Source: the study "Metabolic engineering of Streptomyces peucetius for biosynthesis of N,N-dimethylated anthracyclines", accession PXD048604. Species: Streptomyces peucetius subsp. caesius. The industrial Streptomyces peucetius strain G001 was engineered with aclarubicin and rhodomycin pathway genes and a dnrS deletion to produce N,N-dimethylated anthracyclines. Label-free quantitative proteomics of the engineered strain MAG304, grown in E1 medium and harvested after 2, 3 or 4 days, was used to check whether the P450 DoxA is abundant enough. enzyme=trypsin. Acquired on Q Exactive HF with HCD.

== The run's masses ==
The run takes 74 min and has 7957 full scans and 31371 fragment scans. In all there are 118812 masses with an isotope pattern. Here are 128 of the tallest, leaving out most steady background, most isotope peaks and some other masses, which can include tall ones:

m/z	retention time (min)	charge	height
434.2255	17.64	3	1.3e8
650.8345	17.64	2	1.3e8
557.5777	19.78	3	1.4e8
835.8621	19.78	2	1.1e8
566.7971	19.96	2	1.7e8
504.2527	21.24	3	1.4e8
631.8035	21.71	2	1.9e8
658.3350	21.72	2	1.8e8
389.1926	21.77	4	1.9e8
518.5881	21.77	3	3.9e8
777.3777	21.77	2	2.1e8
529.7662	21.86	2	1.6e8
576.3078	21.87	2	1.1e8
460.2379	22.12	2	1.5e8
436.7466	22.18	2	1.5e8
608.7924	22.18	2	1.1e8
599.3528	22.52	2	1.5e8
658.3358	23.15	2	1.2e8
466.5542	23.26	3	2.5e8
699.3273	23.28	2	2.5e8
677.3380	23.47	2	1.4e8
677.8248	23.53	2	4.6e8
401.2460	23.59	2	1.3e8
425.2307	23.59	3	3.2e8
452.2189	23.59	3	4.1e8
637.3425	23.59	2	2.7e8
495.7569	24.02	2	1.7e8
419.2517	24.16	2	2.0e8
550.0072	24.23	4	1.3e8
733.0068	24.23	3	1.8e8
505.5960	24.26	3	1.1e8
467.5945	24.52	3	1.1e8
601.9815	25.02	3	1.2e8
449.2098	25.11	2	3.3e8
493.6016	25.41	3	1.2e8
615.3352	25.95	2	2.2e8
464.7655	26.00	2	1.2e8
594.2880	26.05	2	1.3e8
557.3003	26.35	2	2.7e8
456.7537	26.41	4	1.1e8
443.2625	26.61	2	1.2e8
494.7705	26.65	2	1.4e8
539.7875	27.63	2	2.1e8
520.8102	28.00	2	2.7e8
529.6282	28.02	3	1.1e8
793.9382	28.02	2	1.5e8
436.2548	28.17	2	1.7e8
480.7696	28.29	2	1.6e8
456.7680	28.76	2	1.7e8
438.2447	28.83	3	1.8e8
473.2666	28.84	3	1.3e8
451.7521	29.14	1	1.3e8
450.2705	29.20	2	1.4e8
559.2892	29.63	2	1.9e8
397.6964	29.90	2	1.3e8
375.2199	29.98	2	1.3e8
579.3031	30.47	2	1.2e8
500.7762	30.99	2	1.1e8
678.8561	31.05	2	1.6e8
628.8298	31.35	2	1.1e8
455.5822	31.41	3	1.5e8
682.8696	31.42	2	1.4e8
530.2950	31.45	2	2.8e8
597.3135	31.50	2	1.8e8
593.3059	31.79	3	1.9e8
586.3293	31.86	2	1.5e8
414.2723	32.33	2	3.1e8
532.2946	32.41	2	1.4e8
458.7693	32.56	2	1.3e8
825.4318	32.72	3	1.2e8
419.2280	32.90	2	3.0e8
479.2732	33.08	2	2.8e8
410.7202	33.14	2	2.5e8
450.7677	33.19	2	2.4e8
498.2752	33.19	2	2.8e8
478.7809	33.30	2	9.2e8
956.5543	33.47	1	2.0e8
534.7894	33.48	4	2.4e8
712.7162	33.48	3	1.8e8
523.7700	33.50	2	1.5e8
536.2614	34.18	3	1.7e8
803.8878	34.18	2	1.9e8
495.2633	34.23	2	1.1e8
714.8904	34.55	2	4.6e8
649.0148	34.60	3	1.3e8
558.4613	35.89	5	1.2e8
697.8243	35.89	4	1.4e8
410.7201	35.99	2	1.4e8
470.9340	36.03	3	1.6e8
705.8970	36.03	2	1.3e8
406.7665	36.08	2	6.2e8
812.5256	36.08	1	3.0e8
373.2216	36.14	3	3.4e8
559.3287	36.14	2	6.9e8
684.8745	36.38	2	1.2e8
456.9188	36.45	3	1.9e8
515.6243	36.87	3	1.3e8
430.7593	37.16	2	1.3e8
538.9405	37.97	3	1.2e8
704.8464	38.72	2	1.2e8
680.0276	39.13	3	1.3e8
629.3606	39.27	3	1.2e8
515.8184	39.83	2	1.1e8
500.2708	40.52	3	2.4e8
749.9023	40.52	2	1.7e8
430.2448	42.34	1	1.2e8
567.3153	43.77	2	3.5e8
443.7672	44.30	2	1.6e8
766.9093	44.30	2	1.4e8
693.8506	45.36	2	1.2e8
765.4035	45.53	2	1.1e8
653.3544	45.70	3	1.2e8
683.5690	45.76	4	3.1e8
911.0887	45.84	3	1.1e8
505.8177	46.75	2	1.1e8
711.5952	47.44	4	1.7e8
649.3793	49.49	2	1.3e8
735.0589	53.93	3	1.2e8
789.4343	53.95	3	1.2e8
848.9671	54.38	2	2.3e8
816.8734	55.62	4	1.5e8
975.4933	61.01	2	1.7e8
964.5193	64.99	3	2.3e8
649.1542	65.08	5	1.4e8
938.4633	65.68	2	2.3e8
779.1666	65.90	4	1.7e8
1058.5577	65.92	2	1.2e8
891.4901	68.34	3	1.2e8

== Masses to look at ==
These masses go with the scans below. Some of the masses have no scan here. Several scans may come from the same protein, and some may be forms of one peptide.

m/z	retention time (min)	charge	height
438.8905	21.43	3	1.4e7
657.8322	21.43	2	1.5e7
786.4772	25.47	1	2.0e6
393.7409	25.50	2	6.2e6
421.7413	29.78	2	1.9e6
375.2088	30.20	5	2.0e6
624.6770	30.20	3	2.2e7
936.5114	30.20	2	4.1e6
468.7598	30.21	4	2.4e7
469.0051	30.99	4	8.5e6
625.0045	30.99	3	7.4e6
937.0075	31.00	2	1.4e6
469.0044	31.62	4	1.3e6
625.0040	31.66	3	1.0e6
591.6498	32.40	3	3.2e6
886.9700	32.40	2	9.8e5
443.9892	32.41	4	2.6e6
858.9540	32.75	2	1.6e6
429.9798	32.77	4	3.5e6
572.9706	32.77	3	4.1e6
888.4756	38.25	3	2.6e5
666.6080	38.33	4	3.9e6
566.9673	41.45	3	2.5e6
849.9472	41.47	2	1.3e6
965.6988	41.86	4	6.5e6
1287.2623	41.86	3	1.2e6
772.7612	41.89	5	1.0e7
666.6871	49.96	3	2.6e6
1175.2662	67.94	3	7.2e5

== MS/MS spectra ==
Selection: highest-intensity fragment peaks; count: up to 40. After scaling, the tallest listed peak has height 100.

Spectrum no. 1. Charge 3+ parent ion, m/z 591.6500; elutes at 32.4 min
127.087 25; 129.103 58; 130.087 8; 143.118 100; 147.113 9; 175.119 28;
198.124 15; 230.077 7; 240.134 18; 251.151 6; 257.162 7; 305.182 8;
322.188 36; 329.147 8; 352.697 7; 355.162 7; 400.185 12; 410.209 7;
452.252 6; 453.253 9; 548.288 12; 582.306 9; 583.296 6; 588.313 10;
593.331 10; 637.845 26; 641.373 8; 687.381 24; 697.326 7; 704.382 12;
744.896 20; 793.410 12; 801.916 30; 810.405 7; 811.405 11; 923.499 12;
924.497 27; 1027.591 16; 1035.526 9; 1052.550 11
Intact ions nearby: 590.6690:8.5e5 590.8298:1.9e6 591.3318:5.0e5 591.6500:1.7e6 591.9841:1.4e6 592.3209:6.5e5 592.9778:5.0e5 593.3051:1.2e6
Call: (cam)-LNDVVVKEDRPEFR 0.90
Assigned peaks:
143.118 a1
322.188 y2
801.916 y13(2+)
175.119 y1
637.845 y10(2+)
687.381 y11(2+)
744.896 y12(2+)
400.185 b3
793.410 y13-NH3(2+)
548.288 y4
704.382 y5
588.313 y9(2+)
329.147 int NDV
352.697 y5(2+)
410.209 y6(2+)
257.162 a2
230.077 int ND

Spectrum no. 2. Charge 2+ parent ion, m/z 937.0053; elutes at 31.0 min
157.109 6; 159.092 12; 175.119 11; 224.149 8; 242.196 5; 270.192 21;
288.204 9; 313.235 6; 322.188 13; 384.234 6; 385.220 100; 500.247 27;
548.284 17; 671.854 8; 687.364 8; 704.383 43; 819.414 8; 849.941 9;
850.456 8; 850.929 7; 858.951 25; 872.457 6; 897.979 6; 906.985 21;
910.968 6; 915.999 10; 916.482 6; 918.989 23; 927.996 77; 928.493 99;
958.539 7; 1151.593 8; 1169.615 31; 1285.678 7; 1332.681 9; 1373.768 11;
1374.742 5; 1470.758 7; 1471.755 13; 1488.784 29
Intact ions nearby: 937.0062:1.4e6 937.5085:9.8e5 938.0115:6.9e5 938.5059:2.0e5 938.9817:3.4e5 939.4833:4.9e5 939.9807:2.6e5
Against scan 1, this peptide measures about 100.07 Da heavier. Recurring here: that scan's y1, y2, y4 and y5. Moved by the same mass: scan 1's b3 to 500.247 (b4 here).
Call: RLN(deam)DVVVKEDRPEFR 0.99
Assigned peaks:
385.220 b3
928.493 precursor-NH3(2+)
927.996 precursor-H2O(2+)
704.383 y5
1169.615 b10
1488.784 y12
500.247 b4
858.951 y14(2+)
270.192 b2
548.284 y4
1471.755 y12-NH3
322.188 y2
175.119 y1
1373.768 y11
849.941 b14(2+)
819.414 y6
687.364 y5-NH3
1470.758 y12-H2O
157.109 y1-H2O
242.196 a2

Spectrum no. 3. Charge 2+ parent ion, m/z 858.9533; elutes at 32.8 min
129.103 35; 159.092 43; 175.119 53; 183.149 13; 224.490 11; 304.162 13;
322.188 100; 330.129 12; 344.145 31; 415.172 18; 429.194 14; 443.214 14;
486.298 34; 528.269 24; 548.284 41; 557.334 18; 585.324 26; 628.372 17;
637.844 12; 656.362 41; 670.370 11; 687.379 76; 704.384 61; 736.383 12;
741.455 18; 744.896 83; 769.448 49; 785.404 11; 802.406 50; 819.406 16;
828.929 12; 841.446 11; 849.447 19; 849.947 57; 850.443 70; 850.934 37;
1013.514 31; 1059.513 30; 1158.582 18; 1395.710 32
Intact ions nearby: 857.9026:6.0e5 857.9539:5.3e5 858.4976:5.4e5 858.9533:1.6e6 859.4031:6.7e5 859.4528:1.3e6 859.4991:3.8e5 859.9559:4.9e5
Against scan 1, this peptide measures about 56.04 Da lighter. The peaks in common include scan 1's y1, y2, y4, y5, y10(2+), y11(2+) and y12(2+). Shifted by that mass: that scan's b3 to 344.145.
Call: LN(deam)DVVVKEDRPEFR 0.99
Assigned peaks:
322.188 y2
744.896 y12(2+)
687.379 y11(2+)
850.443 precursor-NH3(2+)
704.384 y5
849.947 precursor-H2O(2+)
175.119 y1
802.406 y13(2+)
769.448 b7
548.284 y4
1395.710 b12
1013.514 b9
344.145 b3
1059.513 y8-NH3
741.455 a7
1158.582 y9-NH3
819.406 y6
443.214 b4
637.844 y10(2+)
330.129 int N(deam)DV
736.383 y12-NH3(2+)

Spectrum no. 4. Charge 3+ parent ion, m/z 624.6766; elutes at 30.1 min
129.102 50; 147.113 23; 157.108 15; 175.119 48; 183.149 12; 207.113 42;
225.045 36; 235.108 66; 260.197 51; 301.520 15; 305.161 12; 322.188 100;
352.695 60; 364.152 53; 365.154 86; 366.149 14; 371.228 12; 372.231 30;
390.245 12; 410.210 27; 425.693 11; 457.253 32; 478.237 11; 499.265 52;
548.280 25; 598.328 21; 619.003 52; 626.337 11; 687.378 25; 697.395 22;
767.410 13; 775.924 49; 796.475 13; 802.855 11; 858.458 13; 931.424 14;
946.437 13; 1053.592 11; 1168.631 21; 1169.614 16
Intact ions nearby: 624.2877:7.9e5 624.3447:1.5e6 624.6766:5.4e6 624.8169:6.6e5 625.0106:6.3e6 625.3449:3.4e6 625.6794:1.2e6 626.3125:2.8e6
Relative to scan 2, the neutral mass is about 0.99 Da lighter. Recurring here: scan 2's y1, y2 and y4. Shifted by that mass, divided by the ion's charge: that scan's b4 to 499.265, b10 to 1168.631, y14(2+) to 858.458.
Call: RLNDVVVKEDRPEFR 0.99
Assigned peaks:
322.188 y2
352.695 y5(2+)
619.003 precursor-NH3(3+)
499.265 b4
775.924 b13(2+)
175.119 y1
410.210 y6(2+)
548.280 y4
687.378 y11(2+)
697.395 b6
1168.631 b10
598.328 b5
157.108 y1-H2O
931.424 y7-NH3
767.410 b13-NH3(2+)
796.475 b7
858.458 y14(2+)
305.161 y2-NH3
1053.592 b9

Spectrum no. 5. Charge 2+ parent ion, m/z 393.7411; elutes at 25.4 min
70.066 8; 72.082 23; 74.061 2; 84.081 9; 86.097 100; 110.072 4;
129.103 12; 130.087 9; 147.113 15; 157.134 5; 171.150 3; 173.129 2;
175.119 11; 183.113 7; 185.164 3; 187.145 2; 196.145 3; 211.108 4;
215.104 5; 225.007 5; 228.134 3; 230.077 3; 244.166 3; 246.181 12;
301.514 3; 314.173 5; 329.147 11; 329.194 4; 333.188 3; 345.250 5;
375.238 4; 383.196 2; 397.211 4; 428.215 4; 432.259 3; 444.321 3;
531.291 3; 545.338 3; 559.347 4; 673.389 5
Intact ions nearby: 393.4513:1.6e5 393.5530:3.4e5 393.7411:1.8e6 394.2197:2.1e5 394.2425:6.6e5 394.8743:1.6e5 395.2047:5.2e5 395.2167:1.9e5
Call: LNDVVVK 0.99
Assigned peaks:
86.097 imm(L/I)
72.082 imm(V)
147.113 y1
246.181 y2
129.103 y1-H2O
329.147 int NDV
84.081 imm(K-NH3)
130.087 y1-NH3
314.173 int DVV
345.250 y3
215.104 int DV
673.389 y6
559.347 y5
428.215 int NDVV
211.108 b2-NH3
444.321 y4
228.134 b2
230.077 int ND

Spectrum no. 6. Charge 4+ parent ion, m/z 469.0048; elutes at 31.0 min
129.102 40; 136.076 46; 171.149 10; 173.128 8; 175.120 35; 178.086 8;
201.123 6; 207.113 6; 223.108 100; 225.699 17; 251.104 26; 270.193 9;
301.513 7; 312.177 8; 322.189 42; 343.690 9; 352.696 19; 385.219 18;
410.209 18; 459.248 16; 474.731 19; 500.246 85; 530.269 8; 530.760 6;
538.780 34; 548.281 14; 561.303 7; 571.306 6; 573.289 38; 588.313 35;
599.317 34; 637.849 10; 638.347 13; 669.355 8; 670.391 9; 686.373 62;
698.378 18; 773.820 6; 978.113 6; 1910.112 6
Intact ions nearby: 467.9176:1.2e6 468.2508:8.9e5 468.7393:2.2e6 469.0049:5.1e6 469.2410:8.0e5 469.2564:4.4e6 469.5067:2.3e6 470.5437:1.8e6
The same neutral mass as scan 2, at another charge and at about the same time. Recurring here: scan 2's b2, b3, b4, y1, y2 and y4.
Call: RLN(deam)DVVVKEDRPEFR 0.99
Assigned peaks:
500.246 b4
686.373 y5-H2O
322.189 y2
588.313 y9(2+)
175.120 y1
538.780 y8(2+)
599.317 b5
352.696 y5(2+)
474.731 y7(2+)
385.219 b3
410.209 y6(2+)
698.378 b6
548.281 y4
638.347 y10(2+)+i
637.849 y10(2+)
343.690 y5-H2O(2+)
270.193 b2
670.391 a6
530.269 y4-H2O

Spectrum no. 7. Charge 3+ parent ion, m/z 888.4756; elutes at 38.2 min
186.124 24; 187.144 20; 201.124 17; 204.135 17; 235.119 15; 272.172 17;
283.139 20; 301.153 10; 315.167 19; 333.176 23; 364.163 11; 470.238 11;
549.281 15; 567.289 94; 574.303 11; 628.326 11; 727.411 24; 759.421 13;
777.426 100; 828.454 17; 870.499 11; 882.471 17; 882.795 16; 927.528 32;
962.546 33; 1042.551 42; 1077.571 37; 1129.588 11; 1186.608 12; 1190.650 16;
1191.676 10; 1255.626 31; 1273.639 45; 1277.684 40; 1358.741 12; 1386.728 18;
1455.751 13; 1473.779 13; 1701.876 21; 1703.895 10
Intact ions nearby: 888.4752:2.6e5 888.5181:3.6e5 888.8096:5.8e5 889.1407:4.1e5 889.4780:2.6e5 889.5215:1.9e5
Call: TINRLETVDSGSISIDGKPLPHEGK 0.99
Assigned peaks:
777.426 y7
567.289 y5
1273.639 b12
1042.551 b9
1277.684 y12
1077.571 y10
962.546 y9
927.528 b8
1255.626 b12-H2O
186.124 y2-H2O
727.411 b6
333.176 y3
1701.876 b16
187.144 a2
315.167 y3-H2O
1386.728 b13
882.471 precursor-H2O(3+)
828.454 b7
201.124 int TV
204.135 y2
882.795 precursor-NH3(3+)
1190.650 y11
549.281 y5-H2O
235.119 int PH
1455.751 b14-H2O
759.421 y7-H2O
1186.608 b11
470.238 y4
628.326 b12-H2O(2+)
364.163 int PHE
1129.588 b10
574.303 int PLPHE
301.153 int DGK

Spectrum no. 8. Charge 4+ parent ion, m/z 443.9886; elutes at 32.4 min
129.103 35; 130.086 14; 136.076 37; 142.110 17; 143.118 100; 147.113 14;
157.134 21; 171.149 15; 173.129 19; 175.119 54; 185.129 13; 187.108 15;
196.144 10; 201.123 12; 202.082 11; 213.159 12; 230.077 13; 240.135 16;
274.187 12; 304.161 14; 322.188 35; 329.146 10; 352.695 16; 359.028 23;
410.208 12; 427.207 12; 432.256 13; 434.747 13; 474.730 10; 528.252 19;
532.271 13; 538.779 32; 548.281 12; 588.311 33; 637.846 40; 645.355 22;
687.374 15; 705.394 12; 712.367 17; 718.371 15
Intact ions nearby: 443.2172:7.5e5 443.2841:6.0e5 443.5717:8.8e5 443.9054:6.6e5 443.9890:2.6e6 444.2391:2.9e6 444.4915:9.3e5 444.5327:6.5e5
The same neutral mass as scan 1, at another charge and at about the same time. The peaks in common include scan 1's y1, y2, y4, y5(2+), y6(2+), y9(2+), y10(2+) and y11(2+).
Call: (cam)-LNDVVVKEDRPEFR 0.65
Assigned peaks:
143.118 a1
175.119 y1
637.846 y10(2+)
322.188 y2
588.311 y9(2+)
538.779 y8(2+)
352.695 y5(2+)
687.374 y11(2+)
230.077 int ND
410.208 y6(2+)
548.281 y4
202.082 int ND-CO
474.730 y7(2+)
329.146 int NDV

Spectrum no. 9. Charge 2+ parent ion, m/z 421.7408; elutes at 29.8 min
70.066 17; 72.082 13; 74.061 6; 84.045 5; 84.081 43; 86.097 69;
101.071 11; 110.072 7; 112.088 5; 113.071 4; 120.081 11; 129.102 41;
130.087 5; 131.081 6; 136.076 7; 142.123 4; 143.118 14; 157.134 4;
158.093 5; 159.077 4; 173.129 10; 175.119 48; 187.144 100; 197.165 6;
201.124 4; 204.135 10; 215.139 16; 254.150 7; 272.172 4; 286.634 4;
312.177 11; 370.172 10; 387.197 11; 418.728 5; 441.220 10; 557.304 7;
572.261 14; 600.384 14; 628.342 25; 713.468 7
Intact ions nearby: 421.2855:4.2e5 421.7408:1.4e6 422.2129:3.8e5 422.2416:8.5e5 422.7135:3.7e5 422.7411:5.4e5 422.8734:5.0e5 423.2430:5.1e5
Call: TIAGIPDR 0.65
Assigned peaks:
187.144 a2
86.097 imm(L/I)
175.119 y1
628.342 y6
70.066 imm(P)
215.139 b2
387.197 y3
370.172 y3-NH3
557.304 y5
74.061 a1
158.093 y1-NH3
112.088 imm(R-NH3)

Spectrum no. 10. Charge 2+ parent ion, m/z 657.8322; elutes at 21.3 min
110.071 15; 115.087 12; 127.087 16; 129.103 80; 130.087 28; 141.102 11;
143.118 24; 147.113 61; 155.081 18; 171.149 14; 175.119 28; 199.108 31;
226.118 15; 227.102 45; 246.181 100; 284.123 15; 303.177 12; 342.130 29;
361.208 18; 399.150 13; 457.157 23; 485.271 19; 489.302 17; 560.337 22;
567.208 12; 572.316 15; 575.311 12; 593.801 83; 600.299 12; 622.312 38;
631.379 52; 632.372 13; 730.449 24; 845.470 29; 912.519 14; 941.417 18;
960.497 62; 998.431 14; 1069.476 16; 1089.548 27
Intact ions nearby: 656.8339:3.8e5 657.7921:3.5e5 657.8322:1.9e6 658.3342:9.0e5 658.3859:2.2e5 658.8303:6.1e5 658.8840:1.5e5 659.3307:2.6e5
Call: AGPEDDVAAKDVK 0.99
Assigned peaks:
246.181 y2
593.801 y11(2+)
129.103 y1-H2O
960.497 y9
147.113 y1
631.379 y6
227.102 int PE
622.312 y12(2+)
199.108 int PE-CO
845.470 y8
342.130 int PED
130.087 y1-NH3
1089.548 y10
730.449 y7
457.157 int PEDD
560.337 y5
155.081 int GP
361.208 y3
489.302 y4
1069.476 b11
127.087 int GP-CO
226.118 b3
284.123 int GPE
399.150 int GPED
567.208 b6-H2O

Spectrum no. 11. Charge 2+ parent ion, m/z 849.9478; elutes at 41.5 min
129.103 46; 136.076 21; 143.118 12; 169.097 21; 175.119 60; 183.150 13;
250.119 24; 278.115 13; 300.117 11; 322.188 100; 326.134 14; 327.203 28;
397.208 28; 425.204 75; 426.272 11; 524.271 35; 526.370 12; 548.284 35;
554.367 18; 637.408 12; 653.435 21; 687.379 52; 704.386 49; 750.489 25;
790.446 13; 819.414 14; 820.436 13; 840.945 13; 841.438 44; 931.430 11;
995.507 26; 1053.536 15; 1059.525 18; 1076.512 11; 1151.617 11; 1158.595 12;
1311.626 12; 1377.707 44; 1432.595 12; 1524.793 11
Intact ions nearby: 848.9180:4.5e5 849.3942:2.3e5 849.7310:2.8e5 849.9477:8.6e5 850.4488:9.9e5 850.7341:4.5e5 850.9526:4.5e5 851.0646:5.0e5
Compared with scan 1, the neutral mass is about 74.05 Da lighter. Shared peaks include scan 1's y1, y2, y4, y5 and y11(2+). Moved by the same mass: scan 1's b3 to 326.134.
Call: LN(-nh3)DVVVKEDRPEFR 0.70
Assigned peaks:
322.188 y2
425.204 b4
175.119 y1
687.379 y11(2+)
704.386 y5
1377.707 b12
841.438 precursor-NH3(2+)
524.271 b5
548.284 y4
397.208 a4
995.507 b9
1059.525 y8-NH3
326.134 b3
819.414 y6
840.945 precursor-H2O(2+)
1158.595 y9-NH3
1151.617 b10
931.430 y7-NH3

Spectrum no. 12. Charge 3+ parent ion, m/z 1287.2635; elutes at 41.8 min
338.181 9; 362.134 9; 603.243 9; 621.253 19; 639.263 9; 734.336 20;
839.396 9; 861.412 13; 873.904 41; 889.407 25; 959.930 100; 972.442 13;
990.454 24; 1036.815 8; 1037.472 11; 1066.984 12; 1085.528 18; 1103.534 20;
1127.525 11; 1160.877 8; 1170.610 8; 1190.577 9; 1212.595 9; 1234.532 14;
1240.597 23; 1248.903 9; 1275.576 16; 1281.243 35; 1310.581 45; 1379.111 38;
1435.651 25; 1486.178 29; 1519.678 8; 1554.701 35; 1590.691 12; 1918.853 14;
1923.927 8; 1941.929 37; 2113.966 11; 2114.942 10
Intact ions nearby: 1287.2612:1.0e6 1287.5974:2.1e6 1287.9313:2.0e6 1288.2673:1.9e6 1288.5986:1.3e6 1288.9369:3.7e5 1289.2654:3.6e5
Call: DTYTGTLHTLHGSTIEVDGDRAGVETYC(cam)TAYHYR 0.90
Assigned peaks:
959.930 y16(2+)
1310.581 y23(2+)
873.904 y14(2+)
1379.111 y24(2+)
1941.929 b18
1281.243 precursor-H2O(3+)
1554.701 y27(2+)
1486.178 y26(2+)
889.407 b8
1435.651 y25(2+)
990.454 b9
1240.597 b11
734.336 b7-H2O
1103.534 b10
621.253 b6-H2O
1085.528 b10-H2O
1234.532 y9
1918.853 y16
861.412 a8
972.442 b9-H2O
1590.691 y13
1066.984 y18(2+)
2113.966 b20
2114.942 y18-H2O
362.134 b3-H2O
1190.577 b23-H2O(2+)
639.263 b6
1212.595 a11
338.181 y2
1923.927 b18-H2O
1160.877 y31(3+)
1519.678 y12

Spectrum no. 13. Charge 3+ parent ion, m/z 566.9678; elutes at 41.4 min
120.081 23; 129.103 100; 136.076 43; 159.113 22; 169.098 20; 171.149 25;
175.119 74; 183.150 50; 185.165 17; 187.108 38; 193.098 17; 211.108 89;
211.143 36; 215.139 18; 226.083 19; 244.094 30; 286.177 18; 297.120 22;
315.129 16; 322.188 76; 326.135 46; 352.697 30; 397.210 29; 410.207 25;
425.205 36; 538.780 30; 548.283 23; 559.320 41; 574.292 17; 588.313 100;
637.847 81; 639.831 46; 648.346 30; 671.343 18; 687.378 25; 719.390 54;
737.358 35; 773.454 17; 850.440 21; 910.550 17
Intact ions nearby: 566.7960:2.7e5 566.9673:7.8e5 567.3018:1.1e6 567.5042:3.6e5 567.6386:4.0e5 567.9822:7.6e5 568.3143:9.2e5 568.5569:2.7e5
Against scan 1, this peptide measures about 74.05 Da lighter. Shared peaks include scan 1's y1, y2, y4, y5(2+), y6(2+), y9(2+), y10(2+) and y11(2+). Shifted by that mass: that scan's b3 to 326.135.
Call: LN(-nh3)DVVVKEDRPEFR 0.75
Assigned peaks:
588.313 y9(2+)
211.108 b2
637.847 y10(2+)
322.188 y2
175.119 y1
326.135 b3
425.205 b4
538.780 y8(2+)
352.697 y5(2+)
397.210 a4
687.378 y11(2+)
410.207 y6(2+)
120.081 imm(F)
548.283 y4
193.098 b2-H2O

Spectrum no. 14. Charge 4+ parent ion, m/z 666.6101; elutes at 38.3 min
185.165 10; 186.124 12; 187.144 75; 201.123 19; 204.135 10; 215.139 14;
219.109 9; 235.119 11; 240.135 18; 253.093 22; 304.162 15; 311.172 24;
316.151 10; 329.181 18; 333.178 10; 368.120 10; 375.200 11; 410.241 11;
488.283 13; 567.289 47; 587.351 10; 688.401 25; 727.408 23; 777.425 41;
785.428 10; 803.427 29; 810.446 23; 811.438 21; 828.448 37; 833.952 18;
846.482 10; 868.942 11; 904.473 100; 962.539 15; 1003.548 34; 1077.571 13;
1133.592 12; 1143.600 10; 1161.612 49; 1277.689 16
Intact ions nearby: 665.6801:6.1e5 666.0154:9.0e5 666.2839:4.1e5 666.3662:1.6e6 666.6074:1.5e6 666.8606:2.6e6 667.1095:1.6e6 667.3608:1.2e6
Same neutral mass as scan 7, in a different charge state and at about the same time. Recurring here: scan 7's b7, y2, y3, y5, y7, y9, y10 and y12.
Call: TINRLETVDSGSISIDGKPLPHEGK 0.99
Assigned peaks:
187.144 a2
567.289 y5
777.425 y7
828.448 b7
311.172 b3-H2O
810.446 b7-H2O
727.408 b6
811.438 y16(2+)
201.123 int TV
329.181 b3
1277.689 y12
962.539 y9
215.139 b2
1077.571 y10
186.124 y2-H2O
868.942 y17(2+)
235.119 int PH
204.135 y2
333.178 y3
316.151 y3-NH3

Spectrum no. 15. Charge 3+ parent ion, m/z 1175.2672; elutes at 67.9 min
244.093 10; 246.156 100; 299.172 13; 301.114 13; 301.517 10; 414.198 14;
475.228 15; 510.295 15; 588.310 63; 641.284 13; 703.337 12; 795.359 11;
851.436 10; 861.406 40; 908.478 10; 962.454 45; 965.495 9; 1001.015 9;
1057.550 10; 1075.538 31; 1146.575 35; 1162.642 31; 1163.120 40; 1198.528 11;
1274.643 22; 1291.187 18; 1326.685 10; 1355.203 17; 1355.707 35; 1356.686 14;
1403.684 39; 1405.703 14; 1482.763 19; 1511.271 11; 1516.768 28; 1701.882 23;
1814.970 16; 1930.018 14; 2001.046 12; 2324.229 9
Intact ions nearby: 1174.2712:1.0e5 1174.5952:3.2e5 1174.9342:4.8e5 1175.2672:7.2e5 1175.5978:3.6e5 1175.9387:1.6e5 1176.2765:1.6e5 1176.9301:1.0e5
Call: LGQDSGPGTGAGAEPILADLGKIEQALTGTDLGGDAR as its M+2 isotope 0.99
Assigned peaks:
246.156 y2
588.310 y6
962.454 y10
861.406 y9
1403.684 y14
1146.575 y12
1355.707 y28(2+)+i
1162.642 y23(2+)
1075.538 y11
1516.768 y15
1701.882 y17
1274.643 y13
1482.763 y31(2+)
1291.187 y26(2+)
1355.203 y28(2+)
1814.970 y18
510.295 int PILAD
475.228 y5
1405.703 y29(2+)
414.198 b4
1930.018 y19
301.114 int GQD
299.172 b3
703.337 y7
2001.046 y20
1198.528 b14
795.359 b9-H2O
1511.271 y32(2+)
851.436 y17(2+)
244.093 int QD
1057.550 y21(2+)
1326.685 y27(2+)
965.495 y19(2+)
1001.015 y20(2+)
2324.229 y23

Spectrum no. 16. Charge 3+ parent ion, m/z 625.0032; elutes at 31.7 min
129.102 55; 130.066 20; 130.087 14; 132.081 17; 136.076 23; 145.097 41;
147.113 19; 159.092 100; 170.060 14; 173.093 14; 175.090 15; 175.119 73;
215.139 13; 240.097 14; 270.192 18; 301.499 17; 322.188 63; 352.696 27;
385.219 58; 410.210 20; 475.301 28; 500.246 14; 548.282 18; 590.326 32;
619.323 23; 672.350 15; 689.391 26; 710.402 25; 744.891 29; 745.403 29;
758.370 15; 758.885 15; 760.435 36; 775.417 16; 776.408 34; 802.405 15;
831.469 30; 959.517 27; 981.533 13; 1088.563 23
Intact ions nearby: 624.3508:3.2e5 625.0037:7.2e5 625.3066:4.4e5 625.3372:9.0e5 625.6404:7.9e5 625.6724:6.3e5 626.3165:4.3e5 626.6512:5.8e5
The same neutral mass as scan 6, in a different charge state. Recurring here: that scan's b2, b3, b4, y1, y2, y4, y5(2+) and y6(2+).
Call: RLN(deam)DVVVKEDRPEFR 0.99
Assigned peaks:
175.119 y1
322.188 y2
385.219 b3
776.408 b13(2+)
744.891 y12(2+)
352.696 y5(2+)
619.323 precursor-NH3(3+)
410.210 y6(2+)
548.282 y4
270.192 b2
802.405 y13(2+)
500.246 b4

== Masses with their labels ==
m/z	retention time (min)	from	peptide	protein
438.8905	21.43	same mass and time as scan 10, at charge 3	AGPEDDVAAKDVK	-
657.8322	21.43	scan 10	AGPEDDVAAKDVK	-
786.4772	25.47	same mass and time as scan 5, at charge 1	LNDVVVK	rpmD
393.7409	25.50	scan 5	LNDVVVK	rpmD
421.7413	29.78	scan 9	TIAGIPDR (uncertain)	-
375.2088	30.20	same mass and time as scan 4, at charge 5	RLNDVVVKEDRPEFR	rpmD
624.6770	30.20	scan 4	RLNDVVVKEDRPEFR	rpmD
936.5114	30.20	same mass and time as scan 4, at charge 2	RLNDVVVKEDRPEFR	rpmD
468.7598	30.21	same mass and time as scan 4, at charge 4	RLNDVVVKEDRPEFR	rpmD
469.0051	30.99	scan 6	RLN(deam)DVVVKEDRPEFR	rpmD
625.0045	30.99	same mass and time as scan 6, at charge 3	RLN(deam)DVVVKEDRPEFR	rpmD
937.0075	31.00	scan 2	RLN(deam)DVVVKEDRPEFR	rpmD
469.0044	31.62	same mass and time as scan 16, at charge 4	RLN(deam)DVVVKEDRPEFR	rpmD
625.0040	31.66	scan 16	RLN(deam)DVVVKEDRPEFR	rpmD
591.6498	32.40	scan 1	(cam)-LNDVVVKEDRPEFR	rpmD
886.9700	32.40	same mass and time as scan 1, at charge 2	(cam)-LNDVVVKEDRPEFR	rpmD
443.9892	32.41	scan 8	(cam)-LNDVVVKEDRPEFR (uncertain)	rpmD, if the peptide is right
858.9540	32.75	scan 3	LN(deam)DVVVKEDRPEFR	rpmD
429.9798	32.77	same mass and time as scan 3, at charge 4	LN(deam)DVVVKEDRPEFR	rpmD
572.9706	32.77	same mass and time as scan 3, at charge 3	LN(deam)DVVVKEDRPEFR	rpmD
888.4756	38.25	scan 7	TINRLETVDSGSISIDGKPLPHEGK	-
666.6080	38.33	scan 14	TINRLETVDSGSISIDGKPLPHEGK	-
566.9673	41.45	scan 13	LN(-nh3)DVVVKEDRPEFR (uncertain)	rpmD, if the peptide is right
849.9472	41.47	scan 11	LN(-nh3)DVVVKEDRPEFR (uncertain)	rpmD, if the peptide is right
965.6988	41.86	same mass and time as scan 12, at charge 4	DTYTGTLHTLHGSTIEVDGDRAGVETYC(cam)TAYHYR	-
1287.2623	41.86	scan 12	DTYTGTLHTLHGSTIEVDGDRAGVETYC(cam)TAYHYR	-
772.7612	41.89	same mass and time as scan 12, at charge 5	DTYTGTLHTLHGSTIEVDGDRAGVETYC(cam)TAYHYR	-
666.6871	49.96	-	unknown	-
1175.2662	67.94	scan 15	LGQDSGPGTGAGAEPILADLGKIEQALTGTDLGGDAR as its M+2 isotope	-

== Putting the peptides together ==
- Scans 1, 2, 3, 4, 5, 6 and 16: 3 peptides of Large ribosomal subunit protein uL30 (rpmD, A0ABY6IDS8). These scans cover residues 30-44 of its 60 residues. Scans 8, 11 and 13 may belong here too.